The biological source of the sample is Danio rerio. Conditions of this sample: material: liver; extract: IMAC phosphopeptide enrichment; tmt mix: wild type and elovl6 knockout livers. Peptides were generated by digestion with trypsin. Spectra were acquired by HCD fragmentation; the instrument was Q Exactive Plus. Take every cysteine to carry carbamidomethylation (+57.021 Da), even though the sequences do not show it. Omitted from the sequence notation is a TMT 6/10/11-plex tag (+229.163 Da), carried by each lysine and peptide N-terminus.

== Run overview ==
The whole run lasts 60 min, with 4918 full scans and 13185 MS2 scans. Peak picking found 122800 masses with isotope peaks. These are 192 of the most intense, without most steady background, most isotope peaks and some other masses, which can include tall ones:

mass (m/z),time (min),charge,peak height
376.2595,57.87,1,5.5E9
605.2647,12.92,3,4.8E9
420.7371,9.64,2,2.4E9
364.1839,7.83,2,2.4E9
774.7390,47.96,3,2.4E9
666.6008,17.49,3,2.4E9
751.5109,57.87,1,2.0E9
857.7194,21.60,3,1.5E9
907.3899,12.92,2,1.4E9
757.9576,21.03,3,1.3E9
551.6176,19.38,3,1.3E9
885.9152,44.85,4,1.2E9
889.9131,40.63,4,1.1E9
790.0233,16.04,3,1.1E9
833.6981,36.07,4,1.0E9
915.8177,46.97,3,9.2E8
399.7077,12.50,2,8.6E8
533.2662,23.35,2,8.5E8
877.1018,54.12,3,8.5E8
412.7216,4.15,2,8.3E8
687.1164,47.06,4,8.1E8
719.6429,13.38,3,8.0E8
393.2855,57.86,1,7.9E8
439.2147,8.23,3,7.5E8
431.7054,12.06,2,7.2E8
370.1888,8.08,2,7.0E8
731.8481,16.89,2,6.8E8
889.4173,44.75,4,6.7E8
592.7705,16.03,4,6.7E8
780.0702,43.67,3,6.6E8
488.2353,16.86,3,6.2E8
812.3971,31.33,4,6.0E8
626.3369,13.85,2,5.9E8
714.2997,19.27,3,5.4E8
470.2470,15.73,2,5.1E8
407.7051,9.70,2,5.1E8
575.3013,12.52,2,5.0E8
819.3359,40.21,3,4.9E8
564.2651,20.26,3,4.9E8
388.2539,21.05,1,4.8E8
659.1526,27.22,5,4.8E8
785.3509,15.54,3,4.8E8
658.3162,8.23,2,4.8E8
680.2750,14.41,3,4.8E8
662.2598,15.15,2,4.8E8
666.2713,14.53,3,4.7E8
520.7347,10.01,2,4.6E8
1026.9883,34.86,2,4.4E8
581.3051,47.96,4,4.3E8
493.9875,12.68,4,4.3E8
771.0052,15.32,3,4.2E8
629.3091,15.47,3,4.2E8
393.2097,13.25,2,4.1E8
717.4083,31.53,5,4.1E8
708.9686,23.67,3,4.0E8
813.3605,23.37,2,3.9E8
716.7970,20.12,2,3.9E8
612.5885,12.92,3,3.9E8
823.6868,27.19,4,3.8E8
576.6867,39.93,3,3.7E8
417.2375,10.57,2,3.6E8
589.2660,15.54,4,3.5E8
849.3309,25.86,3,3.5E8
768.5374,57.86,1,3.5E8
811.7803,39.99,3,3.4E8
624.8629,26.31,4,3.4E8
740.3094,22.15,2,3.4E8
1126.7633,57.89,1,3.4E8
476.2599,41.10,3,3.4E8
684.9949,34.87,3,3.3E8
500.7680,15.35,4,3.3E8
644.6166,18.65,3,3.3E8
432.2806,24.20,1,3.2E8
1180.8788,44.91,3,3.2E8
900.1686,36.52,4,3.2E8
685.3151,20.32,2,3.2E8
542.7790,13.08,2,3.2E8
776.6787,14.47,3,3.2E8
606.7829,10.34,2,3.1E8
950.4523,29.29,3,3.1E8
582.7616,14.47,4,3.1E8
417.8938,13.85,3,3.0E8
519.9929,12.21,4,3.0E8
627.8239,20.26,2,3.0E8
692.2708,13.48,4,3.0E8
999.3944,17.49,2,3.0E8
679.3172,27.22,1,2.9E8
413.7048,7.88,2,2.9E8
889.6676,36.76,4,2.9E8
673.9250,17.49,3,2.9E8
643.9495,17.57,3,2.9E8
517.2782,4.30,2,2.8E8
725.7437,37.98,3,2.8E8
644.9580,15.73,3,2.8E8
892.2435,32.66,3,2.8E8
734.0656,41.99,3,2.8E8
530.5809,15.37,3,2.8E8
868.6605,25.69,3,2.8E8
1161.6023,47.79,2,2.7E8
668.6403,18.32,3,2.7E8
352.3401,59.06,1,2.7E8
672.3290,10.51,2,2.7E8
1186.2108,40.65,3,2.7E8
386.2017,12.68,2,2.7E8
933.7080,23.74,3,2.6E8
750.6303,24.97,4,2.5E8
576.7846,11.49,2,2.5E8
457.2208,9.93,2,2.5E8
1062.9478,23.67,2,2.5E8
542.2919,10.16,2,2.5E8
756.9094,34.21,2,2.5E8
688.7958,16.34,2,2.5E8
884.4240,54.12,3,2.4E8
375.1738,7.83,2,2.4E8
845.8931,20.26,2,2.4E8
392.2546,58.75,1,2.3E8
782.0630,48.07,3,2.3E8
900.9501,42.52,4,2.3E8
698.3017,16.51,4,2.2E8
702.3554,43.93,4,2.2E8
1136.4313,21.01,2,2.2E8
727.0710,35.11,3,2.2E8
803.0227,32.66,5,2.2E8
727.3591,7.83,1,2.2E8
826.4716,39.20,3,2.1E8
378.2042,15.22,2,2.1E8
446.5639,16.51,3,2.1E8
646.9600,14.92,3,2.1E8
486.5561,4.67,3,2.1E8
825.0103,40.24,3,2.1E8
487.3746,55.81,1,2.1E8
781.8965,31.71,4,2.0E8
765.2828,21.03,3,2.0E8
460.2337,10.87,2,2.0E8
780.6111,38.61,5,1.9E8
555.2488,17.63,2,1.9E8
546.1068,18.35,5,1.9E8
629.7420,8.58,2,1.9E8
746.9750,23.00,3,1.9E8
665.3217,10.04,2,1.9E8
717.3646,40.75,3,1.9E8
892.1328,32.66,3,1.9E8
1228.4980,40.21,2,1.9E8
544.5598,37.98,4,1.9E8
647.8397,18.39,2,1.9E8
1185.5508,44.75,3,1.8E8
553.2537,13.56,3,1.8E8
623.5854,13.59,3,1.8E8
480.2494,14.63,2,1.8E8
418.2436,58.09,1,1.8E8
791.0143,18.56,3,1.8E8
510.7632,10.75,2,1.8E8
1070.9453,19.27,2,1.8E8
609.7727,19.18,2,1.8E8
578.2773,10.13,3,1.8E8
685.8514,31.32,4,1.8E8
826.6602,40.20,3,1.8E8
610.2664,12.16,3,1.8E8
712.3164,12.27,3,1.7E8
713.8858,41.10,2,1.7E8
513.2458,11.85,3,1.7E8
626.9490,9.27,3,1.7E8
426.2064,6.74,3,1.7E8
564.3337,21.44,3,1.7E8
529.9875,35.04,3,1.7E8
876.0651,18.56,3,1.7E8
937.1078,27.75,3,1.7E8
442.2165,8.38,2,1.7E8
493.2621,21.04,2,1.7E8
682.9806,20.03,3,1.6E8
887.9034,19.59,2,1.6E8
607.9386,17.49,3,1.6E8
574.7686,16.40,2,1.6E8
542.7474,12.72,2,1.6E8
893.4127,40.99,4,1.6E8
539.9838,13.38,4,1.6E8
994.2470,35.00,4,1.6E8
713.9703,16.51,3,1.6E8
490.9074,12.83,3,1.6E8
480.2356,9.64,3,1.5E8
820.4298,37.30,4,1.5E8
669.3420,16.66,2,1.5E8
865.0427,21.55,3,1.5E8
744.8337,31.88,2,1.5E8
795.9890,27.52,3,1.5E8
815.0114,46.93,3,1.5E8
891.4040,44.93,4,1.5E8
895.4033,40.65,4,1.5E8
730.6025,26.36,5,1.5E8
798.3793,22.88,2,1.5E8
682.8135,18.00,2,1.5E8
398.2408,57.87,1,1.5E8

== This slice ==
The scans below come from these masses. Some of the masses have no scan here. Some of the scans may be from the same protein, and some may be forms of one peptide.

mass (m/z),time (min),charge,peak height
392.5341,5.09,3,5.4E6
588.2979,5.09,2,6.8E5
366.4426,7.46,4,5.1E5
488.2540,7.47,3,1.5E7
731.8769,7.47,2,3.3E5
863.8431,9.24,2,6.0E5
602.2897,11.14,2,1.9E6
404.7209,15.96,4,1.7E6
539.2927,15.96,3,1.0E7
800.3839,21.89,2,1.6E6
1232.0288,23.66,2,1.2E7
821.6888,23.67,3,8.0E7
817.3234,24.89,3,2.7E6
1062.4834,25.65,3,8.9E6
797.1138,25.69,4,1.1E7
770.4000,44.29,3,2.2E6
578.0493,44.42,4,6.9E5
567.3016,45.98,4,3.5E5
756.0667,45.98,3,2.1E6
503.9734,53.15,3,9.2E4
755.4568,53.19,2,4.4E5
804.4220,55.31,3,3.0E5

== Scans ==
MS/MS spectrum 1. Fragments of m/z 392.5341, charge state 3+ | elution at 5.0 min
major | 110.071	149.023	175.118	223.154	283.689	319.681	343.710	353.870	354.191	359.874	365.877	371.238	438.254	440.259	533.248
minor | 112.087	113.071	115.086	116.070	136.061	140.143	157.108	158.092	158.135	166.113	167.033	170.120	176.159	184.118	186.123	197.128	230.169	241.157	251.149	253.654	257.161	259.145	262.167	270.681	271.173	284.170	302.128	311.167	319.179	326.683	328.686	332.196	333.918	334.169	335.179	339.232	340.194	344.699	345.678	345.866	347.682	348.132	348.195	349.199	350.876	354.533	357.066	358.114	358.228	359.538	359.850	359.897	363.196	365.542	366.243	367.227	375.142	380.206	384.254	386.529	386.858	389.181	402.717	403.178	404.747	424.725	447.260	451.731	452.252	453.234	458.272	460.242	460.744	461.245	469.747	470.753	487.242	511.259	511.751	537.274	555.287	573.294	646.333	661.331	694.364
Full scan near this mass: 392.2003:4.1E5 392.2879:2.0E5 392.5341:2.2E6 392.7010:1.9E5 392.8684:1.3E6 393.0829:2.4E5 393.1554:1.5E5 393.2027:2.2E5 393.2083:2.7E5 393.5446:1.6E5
Call: HRDS(ph)PVR
Assignment confidence: 98%
What each peak is:
110.071,H immonium
112.087,R-NH3 immonium
157.108,y1-H2O
158.092,y1-NH3
175.118,y1
184.118,b1++
186.123,y3++
197.128,int(PV)
230.169,intact tag
253.654,b2-NH3++
257.161,y2-NH3
262.167,b2++
311.167,b3-NH3++
319.681,b3++
339.232,a1
354.191,b4-H3PO4++
359.874,parent-H3PO4+++
367.227,b1
371.238,y3
386.529,parent-H2O+++
386.858,parent-NH3+++
402.717,b5-H3PO4++
403.178,b4++
440.259,y4-H3PO4
452.252,b6-H3PO4++
555.287,y5-H3PO4

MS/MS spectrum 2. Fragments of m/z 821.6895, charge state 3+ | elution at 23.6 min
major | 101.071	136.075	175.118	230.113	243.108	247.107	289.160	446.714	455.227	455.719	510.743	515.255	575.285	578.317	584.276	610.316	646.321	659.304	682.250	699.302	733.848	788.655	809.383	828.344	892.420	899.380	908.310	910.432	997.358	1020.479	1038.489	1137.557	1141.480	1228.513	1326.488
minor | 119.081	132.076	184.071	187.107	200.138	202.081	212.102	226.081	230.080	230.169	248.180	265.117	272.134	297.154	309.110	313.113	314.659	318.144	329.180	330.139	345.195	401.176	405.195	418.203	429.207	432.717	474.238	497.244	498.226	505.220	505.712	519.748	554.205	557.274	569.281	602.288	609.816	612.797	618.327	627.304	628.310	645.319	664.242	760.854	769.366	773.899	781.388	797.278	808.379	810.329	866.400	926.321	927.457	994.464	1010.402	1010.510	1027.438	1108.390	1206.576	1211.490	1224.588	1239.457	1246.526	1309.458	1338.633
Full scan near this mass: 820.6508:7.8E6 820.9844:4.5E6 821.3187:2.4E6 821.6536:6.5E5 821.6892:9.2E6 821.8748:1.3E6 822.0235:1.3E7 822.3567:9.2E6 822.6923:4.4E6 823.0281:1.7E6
Call: DETAYTQVSNQAEDS(ph)PENR
Assignment confidence: 99%
What each peak is:
101.071,Q immonium
136.075,Y immonium
175.118,y1
184.071,int(SN-H2O)
187.107,int(VS)
202.081,int(SN)
212.102,int(TQ-H2O)
230.113,int(TQ)
230.169,intact tag
243.108,int(NQ)
247.107,int(YT-H2O)
265.117,int(YT)
272.134,y2-NH3
289.160,y2
329.180,int(TQV)
330.139,int(SNQ)
345.195,b1
401.176,y3-NH3
418.203,y3
429.207,int(QVSN)
474.238,b2
497.244,y4-H2O
498.226,y4-NH3
515.255,y4
554.205,y9-H2O++
557.274,b3-H2O
575.285,b3
584.276,y5-H3PO4
618.327,a4
628.310,b4-H2O
646.321,b4
664.242,y5-H2O
682.250,y5
699.302,y6-H3PO4
781.388,a5
797.278,y6
809.383,b5
828.344,y7-H3PO4
892.420,b6-H2O
899.380,y8-H3PO4
908.310,y7-H2O
910.432,b6
926.321,y7
997.358,y8
1020.479,b7-H2O
1027.438,y9-H3PO4
1038.489,b7
1108.390,y9-NH3
1137.557,b8
1141.480,y10-H3PO4
1206.576,b9-H2O
1224.588,b9
1228.513,y11-H3PO4
1239.457,y10
1309.458,y11-NH3
1326.488,y11
1338.633,b10

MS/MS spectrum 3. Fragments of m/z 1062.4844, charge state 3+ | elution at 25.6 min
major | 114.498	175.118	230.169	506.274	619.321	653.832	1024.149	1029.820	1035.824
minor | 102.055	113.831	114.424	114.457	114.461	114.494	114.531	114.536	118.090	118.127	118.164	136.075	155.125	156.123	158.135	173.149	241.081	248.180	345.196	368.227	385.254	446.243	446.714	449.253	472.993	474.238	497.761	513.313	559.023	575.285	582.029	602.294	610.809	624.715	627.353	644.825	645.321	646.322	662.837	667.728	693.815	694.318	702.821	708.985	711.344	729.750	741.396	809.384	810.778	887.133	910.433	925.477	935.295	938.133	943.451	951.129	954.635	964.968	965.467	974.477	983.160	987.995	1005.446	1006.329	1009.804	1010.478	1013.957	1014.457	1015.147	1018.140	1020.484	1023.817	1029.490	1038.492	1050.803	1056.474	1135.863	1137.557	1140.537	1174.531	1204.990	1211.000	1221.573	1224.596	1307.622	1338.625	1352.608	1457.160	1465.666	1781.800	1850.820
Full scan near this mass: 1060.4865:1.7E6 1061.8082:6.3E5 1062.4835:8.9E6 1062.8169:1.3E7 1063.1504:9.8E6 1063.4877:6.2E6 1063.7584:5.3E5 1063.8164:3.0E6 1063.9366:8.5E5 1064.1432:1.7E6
Against scan 2, this peptide measures about 722.38 Da heavier. Shared peaks include scan 2's b4, b5, b6, b7, b8, b9, b10 and y1.
Call: DETAYTQVSNQAEDS(ph)PENRNNQPLR
Assignment confidence: 99%
What each peak is:
102.055,E immonium
136.075,Y immonium
175.118,y1
230.169,intact tag
345.196,b1
368.227,y3-NH3
385.254,y3
446.243,a2
449.253,y7++
474.238,b2
497.761,y8-NH3++
506.274,y8++
513.313,y4
575.285,b3
610.809,y10-NH3++
619.321,y10++
627.353,y5
646.322,b4
653.832,y11-H3PO4++
693.815,y11-H2O++
694.318,y11-H2O++ 13C
702.821,y11++
711.344,y12-H3PO4++
741.396,y6
809.384,b5
910.433,b6
1020.484,b7-H2O
1029.820,parent-H3PO4+++
1038.492,b7
1056.474,parent-H2O+++
1137.557,b8
1221.573,y21-H3PO4++
1224.596,b9
1307.622,y23-H3PO4++
1338.625,b10
1457.160,b24-H3PO4++
1781.800,b14
1850.820,b15-H3PO4

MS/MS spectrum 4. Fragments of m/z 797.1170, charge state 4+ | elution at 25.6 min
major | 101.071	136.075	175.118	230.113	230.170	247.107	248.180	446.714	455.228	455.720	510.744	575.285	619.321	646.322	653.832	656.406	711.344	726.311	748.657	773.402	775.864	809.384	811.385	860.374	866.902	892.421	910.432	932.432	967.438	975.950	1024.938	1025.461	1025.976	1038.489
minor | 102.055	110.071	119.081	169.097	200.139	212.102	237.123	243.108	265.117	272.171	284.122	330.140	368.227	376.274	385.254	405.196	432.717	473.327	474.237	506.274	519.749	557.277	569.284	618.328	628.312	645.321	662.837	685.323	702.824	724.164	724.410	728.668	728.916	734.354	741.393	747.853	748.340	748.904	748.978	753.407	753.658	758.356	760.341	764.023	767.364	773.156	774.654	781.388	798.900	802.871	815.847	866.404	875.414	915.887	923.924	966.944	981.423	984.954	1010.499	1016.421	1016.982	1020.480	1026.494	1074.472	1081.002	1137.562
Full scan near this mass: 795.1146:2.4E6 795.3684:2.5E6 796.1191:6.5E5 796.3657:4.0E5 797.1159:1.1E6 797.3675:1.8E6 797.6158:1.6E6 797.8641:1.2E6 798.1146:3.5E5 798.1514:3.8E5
Same neutral mass as scan 3, in a different charge state and at about the same time. The peaks in common include that scan's b7, b8, y1, y3, y6, y8++, y10++ and y11++.
Call: DETAYTQVSNQAEDS(ph)PENRNNQPLR
Assignment confidence: 99%
What each peak is:
101.071,Q immonium
102.055,E immonium
136.075,Y immonium
175.118,y1
212.102,int(TQ-H2O)
230.113,int(TQ)
230.170,intact tag
237.123,int(YT-CO)
243.108,int(NQ)
247.107,int(YT-H2O)
265.117,int(YT)
330.140,int(SNQ)
368.227,y3-NH3
385.254,y3
474.237,b2
506.274,y8++
557.277,b3-H2O
575.285,b3
618.328,a4
619.321,y10++
628.312,b4-H2O
646.322,b4
653.832,y11-H3PO4++
702.824,y11++
711.344,y12-H3PO4++
741.393,y6
775.864,y13-H3PO4++
781.388,a5
809.384,b5
811.385,y14-H3PO4++
815.847,y13-H2O++
860.374,y14++
875.414,y15-H3PO4++
892.421,b6-H2O
910.432,b6
915.887,y15-NH3++
932.432,y16-H3PO4++
975.950,y17-H3PO4++
981.423,y16++
1010.499,a7
1016.421,y17-NH3++
1020.480,b7-H2O
1024.938,y17++
1038.489,b7
1074.472,y18++
1137.562,b8

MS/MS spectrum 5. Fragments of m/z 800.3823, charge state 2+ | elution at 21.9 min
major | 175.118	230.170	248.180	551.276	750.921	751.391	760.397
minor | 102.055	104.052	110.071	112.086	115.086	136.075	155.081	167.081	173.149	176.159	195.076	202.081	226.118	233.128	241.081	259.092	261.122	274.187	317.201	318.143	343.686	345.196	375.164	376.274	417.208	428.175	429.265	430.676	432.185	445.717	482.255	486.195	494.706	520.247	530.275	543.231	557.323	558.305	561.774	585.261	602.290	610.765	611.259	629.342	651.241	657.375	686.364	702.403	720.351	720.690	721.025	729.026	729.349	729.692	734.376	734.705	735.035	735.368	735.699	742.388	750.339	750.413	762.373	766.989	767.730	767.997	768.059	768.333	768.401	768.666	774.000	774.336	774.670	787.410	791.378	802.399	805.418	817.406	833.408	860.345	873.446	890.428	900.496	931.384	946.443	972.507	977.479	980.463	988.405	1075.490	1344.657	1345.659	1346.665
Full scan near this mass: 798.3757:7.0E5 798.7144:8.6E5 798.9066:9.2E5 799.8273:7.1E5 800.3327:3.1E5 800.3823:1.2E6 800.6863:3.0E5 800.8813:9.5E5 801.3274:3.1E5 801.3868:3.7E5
Call: SSGS(ph)VASLPQSDR
Assignment confidence: 98%
What each peak is:
112.086,R-NH3 immonium
175.118,y1
230.170,intact tag
317.201,b1
428.175,int(PQSD)
530.275,b4-H3PO4
585.261,y5-NH3
602.290,y5
629.342,b5-H3PO4
751.391,parent-H3PO4++
787.410,b7-H3PO4
791.378,parent-H2O++
802.399,y7
873.446,y8
900.496,b8-H3PO4
972.507,y9
980.463,b8-H2O

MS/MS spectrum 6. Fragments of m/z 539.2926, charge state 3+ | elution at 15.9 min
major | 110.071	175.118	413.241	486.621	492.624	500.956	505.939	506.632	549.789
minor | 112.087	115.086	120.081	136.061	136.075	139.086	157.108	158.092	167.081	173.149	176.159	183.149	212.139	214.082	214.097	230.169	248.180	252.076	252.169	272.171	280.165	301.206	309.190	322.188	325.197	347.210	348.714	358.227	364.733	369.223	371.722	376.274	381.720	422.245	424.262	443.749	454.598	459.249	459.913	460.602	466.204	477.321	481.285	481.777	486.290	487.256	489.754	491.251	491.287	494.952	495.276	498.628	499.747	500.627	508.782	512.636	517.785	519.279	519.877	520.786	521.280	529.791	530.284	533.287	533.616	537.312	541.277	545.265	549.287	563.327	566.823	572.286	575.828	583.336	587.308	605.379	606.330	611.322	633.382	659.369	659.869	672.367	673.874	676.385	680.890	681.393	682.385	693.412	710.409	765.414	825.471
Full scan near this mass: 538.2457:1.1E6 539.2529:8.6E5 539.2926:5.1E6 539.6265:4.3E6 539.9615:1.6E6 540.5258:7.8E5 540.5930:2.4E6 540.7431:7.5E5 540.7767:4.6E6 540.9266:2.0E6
Call: QERLS(ph)PARPPR
Assignment confidence: 99%
What each peak is:
112.087,R-NH3 immonium
157.108,y1-H2O
158.092,y1-NH3
175.118,y1
230.169,intact tag
272.171,y2
322.188,b3++
325.197,int(PAR)
347.210,y6++
358.227,b1
369.223,y3
381.720,y7-H3PO4++
413.241,b5-H3PO4++
487.256,y8++
506.632,parent-H3PO4+++
533.287,parent-H2O+++
533.616,parent-NH3+++
676.385,y6-NH3
693.412,y6
825.471,b5-H3PO4

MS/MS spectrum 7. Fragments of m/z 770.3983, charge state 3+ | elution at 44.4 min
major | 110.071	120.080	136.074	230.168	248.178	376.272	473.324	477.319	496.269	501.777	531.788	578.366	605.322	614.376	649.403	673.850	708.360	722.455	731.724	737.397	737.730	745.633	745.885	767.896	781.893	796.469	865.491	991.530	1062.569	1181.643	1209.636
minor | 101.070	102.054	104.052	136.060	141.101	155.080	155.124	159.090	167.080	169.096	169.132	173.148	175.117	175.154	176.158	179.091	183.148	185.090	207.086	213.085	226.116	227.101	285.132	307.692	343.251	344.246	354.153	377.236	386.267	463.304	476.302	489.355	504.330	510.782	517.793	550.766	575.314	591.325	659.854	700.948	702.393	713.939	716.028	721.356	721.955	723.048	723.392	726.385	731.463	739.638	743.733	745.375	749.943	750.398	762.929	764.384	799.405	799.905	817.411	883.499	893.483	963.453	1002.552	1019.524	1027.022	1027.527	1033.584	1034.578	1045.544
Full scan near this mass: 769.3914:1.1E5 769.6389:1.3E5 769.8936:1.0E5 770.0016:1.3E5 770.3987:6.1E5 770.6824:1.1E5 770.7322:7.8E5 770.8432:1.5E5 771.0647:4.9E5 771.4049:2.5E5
Call: RIDFTEAFHS(ph)FATTK
Assignment confidence: 99%
What each peak is:
102.054,E immonium
110.071,H immonium
120.080,F immonium
230.168,intact tag
285.132,int(FH)
307.692,b3++
376.272,y1
386.267,b1
477.319,y2
496.269,b6++
501.777,y7-H3PO4++
531.788,b7++
550.766,y7++
575.314,y8-H3PO4++
578.366,y3
605.322,b8++
614.376,b3
649.403,y4
673.850,b9++
708.360,b10-H3PO4++
737.730,parent-H3PO4+++
764.384,parent-H2O+++
781.893,b11-H3PO4++
796.469,y5
799.405,y12-H3PO4++
799.905,y12-H3PO4++ 13C
817.411,b12-H3PO4++
865.491,y6-H3PO4
991.530,b6
1002.552,y7-H3PO4
1034.578,a7
1045.544,b7-NH3
1062.569,b7
1181.643,a8
1209.636,b8

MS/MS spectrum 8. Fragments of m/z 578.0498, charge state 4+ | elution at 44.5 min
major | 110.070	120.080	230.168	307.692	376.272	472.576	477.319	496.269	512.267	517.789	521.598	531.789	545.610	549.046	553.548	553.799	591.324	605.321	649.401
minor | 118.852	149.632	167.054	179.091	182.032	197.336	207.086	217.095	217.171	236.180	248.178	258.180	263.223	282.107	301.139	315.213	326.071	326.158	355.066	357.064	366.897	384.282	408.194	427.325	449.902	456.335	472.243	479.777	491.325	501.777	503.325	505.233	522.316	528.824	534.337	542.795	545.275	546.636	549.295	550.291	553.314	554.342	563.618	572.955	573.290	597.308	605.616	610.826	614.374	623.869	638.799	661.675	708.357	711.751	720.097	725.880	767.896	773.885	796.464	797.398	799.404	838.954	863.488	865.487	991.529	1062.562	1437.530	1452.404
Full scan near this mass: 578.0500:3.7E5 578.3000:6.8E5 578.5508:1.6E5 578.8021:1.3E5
The same neutral mass as scan 7, in a different charge state and at about the same time. Shared peaks include scan 7's b6++, b7, b7++, b8++, y1, y2, y4 and y5.
Call: RIDFTEAFHS(ph)FATTK
Assignment confidence: 99%
What each peak is:
110.070,H immonium
120.080,F immonium
230.168,intact tag
307.692,b3++
376.272,y1
477.319,y2
496.269,b6++
501.777,y7-H3PO4++
505.233,b10+++
531.789,b7++
553.548,parent-H3PO4++++
553.799,parent-H3PO4++++ 13C
605.321,b8++
610.826,y9-H3PO4++
614.374,b3
649.401,y4
708.357,b10-H3PO4++
725.880,y11-H3PO4++
796.464,y5
799.404,y12-H3PO4++
865.487,y6-H3PO4
991.529,b6
1062.562,b7

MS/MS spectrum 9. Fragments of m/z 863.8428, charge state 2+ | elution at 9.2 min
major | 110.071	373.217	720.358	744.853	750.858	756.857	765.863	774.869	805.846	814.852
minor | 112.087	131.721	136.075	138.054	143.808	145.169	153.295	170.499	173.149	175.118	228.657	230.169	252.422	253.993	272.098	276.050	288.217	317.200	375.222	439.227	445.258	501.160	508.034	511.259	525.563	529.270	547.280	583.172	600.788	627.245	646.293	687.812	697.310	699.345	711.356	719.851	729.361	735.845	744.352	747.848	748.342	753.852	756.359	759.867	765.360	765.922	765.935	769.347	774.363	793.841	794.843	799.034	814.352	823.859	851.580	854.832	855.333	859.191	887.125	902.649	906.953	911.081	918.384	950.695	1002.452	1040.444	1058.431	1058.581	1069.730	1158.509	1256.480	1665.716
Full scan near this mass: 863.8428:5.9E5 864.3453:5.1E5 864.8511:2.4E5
Call: SQGCS(ph)RDSS(ph)PTR
Assignment confidence: 35%
What each peak is:
112.087,R-NH3 immonium
175.118,y1
230.169,intact tag
317.200,b1
373.217,y3
445.258,b2
529.270,y5-H3PO4
627.245,y5
814.852,parent-H3PO4++
854.832,parent-H2O++
855.333,parent-NH3++
1002.452,b7-H3PO4
1256.480,b9-H3PO4

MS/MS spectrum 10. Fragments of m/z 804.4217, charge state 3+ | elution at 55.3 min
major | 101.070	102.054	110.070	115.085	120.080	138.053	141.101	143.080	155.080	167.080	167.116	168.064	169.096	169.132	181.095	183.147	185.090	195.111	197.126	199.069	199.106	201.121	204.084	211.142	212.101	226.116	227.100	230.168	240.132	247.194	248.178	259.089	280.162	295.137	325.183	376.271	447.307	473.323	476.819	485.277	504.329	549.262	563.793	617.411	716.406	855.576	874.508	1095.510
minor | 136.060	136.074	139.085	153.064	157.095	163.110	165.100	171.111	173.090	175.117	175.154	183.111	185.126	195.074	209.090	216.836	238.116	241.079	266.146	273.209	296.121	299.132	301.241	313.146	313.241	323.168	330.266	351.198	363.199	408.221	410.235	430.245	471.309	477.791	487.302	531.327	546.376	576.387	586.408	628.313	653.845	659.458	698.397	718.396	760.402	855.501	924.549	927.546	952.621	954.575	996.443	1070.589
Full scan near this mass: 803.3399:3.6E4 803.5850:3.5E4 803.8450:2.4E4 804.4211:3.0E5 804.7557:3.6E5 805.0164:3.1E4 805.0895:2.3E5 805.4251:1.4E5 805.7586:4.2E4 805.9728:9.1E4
Call: VLNT(ph)GSDVEEALADALQK
Assignment confidence: 50%
Other candidates: VLNTGS(ph)DVEEALADALQK 40%
What each peak is under the best match:
101.070,Q immonium
102.054,E immonium
230.168,intact tag
301.241,a1
376.271,y1
487.302,y2-NH3
504.329,y2
617.411,y3
874.508,y6
996.443,b7
1095.510,b8

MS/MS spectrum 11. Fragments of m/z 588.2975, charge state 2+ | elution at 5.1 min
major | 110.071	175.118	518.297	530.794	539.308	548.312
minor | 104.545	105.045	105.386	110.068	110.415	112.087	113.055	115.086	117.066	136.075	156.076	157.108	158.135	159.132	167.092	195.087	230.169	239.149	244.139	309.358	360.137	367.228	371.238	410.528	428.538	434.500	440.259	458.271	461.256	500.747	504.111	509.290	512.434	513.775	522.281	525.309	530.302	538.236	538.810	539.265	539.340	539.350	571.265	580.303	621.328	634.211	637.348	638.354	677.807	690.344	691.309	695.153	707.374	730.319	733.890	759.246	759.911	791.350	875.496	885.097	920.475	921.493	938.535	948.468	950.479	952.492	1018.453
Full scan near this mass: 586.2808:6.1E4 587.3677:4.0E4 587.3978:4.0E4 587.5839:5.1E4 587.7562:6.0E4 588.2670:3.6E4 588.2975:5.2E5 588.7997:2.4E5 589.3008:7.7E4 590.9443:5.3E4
The same neutral mass as scan 1, at another charge and at about the same time. Recurring here: that scan's b1, y1 and y3.
Call: HRDS(ph)PVR
Assignment confidence: 95%
What each peak is:
110.071,H immonium
112.087,R-NH3 immonium
157.108,y1-H2O
175.118,y1
230.169,intact tag
367.228,b1
371.238,y3
440.259,y4-H3PO4
538.236,y4
539.308,parent-H3PO4++
621.328,b3-NH3
638.354,b3
707.374,b4-H3PO4
791.350,y6-H2O

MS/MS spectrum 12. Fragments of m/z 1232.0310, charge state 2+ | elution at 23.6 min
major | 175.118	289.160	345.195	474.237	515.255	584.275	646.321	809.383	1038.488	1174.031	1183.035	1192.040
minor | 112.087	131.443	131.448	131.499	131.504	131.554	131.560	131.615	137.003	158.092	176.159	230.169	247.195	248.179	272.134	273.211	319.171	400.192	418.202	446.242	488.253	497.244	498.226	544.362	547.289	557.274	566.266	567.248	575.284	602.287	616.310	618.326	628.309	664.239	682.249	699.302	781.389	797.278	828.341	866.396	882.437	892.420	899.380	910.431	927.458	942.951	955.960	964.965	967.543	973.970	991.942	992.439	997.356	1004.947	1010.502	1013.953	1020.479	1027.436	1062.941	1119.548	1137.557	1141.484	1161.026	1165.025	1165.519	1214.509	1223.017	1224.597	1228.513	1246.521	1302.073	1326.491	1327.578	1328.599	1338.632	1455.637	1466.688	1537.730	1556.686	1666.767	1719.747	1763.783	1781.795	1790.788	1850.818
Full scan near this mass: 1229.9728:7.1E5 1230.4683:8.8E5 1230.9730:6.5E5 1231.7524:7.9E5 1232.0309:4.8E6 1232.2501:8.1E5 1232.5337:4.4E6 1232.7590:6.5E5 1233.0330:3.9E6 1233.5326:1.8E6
The same neutral mass as scan 2, at another charge and at about the same time. Recurring here: scan 2's y1, y2, y3, y4, y5, y6, y8 and y11.
Call: DETAYTQVSNQAEDS(ph)PENR
Assignment confidence: 99%
What each peak is:
112.087,R-NH3 immonium
158.092,y1-NH3
175.118,y1
230.169,intact tag
272.134,y2-NH3
289.160,y2
345.195,b1
400.192,y3-H2O
418.202,y3
446.242,a2
474.237,b2
497.244,y4-H2O
498.226,y4-NH3
515.255,y4
547.289,a3
557.274,b3-H2O
575.284,b3
584.275,y5-H3PO4
618.326,a4
628.309,b4-H2O
646.321,b4
664.239,y5-H2O
682.249,y5
699.302,y6-H3PO4
781.389,a5
797.278,y6
809.383,b5
828.341,y7-H3PO4
882.437,a6
892.420,b6-H2O
899.380,y8-H3PO4
910.431,b6
997.356,y8
1020.479,b7-H2O
1027.436,y9-H3PO4
1038.488,b7
1119.548,b8-H2O
1137.557,b8
1141.484,y10-H3PO4
1183.035,parent-H3PO4++
1223.017,parent-H2O++
1224.597,b9
1228.513,y11-H3PO4
1326.491,y11
1327.578,y12-H3PO4
1338.632,b10
1455.637,y13-H3PO4
1466.688,b11
1537.730,b12
1556.686,y14-H3PO4
1666.767,b13
1719.747,y15-H3PO4
1763.783,b14-H2O
1781.795,b14
1790.788,y16-H3PO4
1850.818,b15-H3PO4

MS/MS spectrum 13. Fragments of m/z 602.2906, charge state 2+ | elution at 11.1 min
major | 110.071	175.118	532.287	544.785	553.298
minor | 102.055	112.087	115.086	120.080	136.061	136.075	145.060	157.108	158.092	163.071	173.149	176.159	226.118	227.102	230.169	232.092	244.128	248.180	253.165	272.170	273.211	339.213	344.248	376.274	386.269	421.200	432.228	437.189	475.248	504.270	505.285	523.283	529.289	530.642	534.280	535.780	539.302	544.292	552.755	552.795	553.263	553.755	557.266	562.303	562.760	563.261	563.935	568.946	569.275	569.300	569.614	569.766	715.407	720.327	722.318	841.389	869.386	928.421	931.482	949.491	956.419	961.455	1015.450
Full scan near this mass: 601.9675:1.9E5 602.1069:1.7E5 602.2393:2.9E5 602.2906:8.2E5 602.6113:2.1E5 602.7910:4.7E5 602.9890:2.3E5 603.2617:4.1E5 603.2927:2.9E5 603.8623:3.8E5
Call: RS(ph)M(ox)LDTR
Assignment confidence: 75%
What each peak is:
112.087,R-NH3 immonium
157.108,y1-H2O
158.092,y1-NH3
175.118,y1
230.169,intact tag
244.128,y4-NH3++
386.269,b1
504.270,y4
553.263,b2
553.298,parent-H3PO4++
715.407,b4-H3PO4
720.327,y6-H3PO4
928.421,b5
931.482,b6-H3PO4

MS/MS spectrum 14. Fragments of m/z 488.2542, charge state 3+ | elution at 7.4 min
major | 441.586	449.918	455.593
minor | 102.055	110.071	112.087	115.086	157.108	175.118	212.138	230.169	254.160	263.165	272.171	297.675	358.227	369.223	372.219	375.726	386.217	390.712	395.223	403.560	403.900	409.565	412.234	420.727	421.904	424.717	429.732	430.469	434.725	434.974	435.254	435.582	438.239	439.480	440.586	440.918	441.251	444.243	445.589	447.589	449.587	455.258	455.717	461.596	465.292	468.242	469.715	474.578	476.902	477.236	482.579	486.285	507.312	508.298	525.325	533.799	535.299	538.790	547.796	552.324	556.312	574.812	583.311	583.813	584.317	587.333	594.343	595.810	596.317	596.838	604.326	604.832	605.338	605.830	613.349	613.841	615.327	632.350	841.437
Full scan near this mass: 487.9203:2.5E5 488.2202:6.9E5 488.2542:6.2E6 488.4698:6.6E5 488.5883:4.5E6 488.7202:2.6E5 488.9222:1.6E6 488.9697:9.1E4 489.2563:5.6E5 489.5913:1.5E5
Call: QQERS(ph)PRPR
Assignment confidence: 99%
What each peak is:
102.055,E immonium
112.087,R-NH3 immonium
157.108,y1-H2O
175.118,y1
230.169,intact tag
254.160,y2-H2O
263.165,y4++
272.171,y2
297.675,y5-H3PO4++
358.227,b1
375.726,y6-H3PO4++
386.217,b4++
420.727,b5-H3PO4++
424.717,y6++
455.593,parent-H3PO4+++
469.715,b5++
482.579,parent-NH3+++
486.285,b2
507.312,y4-H2O
508.298,y4-NH3
525.325,y4
587.333,a3
594.343,y5-H3PO4
615.327,b3

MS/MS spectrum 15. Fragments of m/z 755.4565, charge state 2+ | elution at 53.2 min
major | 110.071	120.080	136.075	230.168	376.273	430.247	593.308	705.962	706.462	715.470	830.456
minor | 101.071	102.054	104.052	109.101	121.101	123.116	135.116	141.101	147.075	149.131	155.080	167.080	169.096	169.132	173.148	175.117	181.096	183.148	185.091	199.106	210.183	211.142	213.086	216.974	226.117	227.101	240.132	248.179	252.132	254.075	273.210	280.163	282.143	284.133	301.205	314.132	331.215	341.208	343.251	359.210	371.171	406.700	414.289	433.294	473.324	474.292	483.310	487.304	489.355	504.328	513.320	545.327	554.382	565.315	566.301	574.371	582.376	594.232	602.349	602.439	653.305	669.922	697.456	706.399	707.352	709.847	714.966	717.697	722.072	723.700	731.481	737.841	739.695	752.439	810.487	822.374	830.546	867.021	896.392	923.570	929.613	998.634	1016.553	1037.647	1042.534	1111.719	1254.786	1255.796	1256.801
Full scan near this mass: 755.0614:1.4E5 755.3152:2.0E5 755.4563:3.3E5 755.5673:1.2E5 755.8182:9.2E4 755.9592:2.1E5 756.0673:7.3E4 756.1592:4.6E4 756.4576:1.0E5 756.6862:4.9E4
Call: ALS(ph)VVELLK
Assignment confidence: 99%
What each peak is:
102.054,E immonium
230.168,intact tag
273.210,a1
301.205,b1
376.273,y1
414.289,b2
483.310,b3-H3PO4
489.355,y2
582.376,b4-H3PO4
602.439,y3
706.462,parent-H3PO4++
731.481,y4
810.487,b6-H3PO4
830.546,y5
923.570,b7-H3PO4
929.613,y6
998.634,y7-H3PO4
1111.719,y8-H3PO4

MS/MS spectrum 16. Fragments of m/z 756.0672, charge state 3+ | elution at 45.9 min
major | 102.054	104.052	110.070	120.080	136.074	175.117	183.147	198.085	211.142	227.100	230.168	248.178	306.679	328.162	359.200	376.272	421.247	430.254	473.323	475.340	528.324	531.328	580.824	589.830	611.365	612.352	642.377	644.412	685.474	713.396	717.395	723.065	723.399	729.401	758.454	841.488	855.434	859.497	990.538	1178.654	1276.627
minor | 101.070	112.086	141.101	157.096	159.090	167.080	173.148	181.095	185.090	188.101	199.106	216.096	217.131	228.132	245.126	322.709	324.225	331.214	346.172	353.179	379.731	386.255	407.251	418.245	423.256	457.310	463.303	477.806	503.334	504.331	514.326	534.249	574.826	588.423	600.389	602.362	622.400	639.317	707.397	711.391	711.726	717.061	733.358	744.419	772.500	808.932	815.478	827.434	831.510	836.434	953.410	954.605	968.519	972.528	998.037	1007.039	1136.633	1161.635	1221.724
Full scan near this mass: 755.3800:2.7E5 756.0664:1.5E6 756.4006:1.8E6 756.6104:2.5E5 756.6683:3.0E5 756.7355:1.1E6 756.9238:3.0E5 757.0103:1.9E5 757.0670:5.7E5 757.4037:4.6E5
Call: TSLLNTMPLLSSS(ph)PRPSR
Assignment confidence: 90%
What each peak is:
104.052,M immonium
112.086,R-NH3 immonium
175.117,y1
230.168,intact tag
306.679,y5++
324.225,int(PLL)
331.214,b1
359.200,y3
418.245,b2
503.334,a3
531.328,b3
589.830,y11-H3PO4++
612.352,y5
644.412,b4
723.399,parent-H3PO4+++
758.454,b5
831.510,a6
841.488,b6-H2O
855.434,y8-H3PO4
859.497,b6
953.410,y8
968.519,y9-H3PO4
972.528,b7-H2O
990.538,b7
1178.654,y11-H3PO4
1276.627,y11

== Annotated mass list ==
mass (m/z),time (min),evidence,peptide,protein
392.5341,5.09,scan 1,HRDS(ph)PVR,snip1
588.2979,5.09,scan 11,HRDS(ph)PVR,snip1
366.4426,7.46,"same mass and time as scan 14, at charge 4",QQERS(ph)PRPR,snip1
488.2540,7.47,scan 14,QQERS(ph)PRPR,snip1
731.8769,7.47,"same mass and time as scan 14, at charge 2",QQERS(ph)PRPR,snip1
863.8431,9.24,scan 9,SQGCS(ph)RDSS(ph)PTR (only a guess),"clasp2, if the peptide is right"
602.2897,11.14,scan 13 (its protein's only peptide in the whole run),RS(ph)M(ox)LDTR (uncertain),"coa5, if the peptide is right (rests on one peptide)"
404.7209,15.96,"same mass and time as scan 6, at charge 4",QERLS(ph)PARPPR,snip1
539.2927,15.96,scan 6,QERLS(ph)PARPPR,snip1
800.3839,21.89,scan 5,SSGS(ph)VASLPQSDR,clasp2
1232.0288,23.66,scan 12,DETAYTQVSNQAEDS(ph)PENR,scarb2a
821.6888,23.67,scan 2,DETAYTQVSNQAEDS(ph)PENR,scarb2a
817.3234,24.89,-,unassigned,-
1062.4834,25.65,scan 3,DETAYTQVSNQAEDS(ph)PENRNNQPLR,scarb2a
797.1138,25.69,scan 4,DETAYTQVSNQAEDS(ph)PENRNNQPLR,scarb2a
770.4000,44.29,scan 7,RIDFTEAFHS(ph)FATTK,scarb2a
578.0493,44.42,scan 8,RIDFTEAFHS(ph)FATTK,scarb2a
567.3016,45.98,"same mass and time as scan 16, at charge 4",TSLLNTMPLLSSS(ph)PRPSR,clasp2
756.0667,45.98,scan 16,TSLLNTMPLLSSS(ph)PRPSR,clasp2
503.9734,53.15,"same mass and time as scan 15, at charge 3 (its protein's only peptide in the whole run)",ALS(ph)VVELLK,zc3h7ba (rests on one peptide)
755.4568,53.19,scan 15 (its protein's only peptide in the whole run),ALS(ph)VVELLK,zc3h7ba (rests on one peptide)
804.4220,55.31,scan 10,VLNT(ph)GSDVEEALADALQK (site uncertain),a variant or close relative of clasp2

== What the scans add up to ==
- Scans 1, 6, 11 and 14: 3 peptides of Smad nuclear-interacting protein (snip1, Q4V8W8). These scans cover residues 7-13, 21-31 and 74-82 of its 374 residues.
- Scans 2, 3, 4, 7, 8 and 12: 3 peptides of Lysosome membrane protein 2a (scarb2a, Q8JGR8). These scans cover residues 477-516 of its 531 residues.
- Scans 5, 10 and 16: 3 peptides of CLIP-associating protein 2 (clasp2, Q6NYW6) or of its close relatives. Scan 9 may belong here too.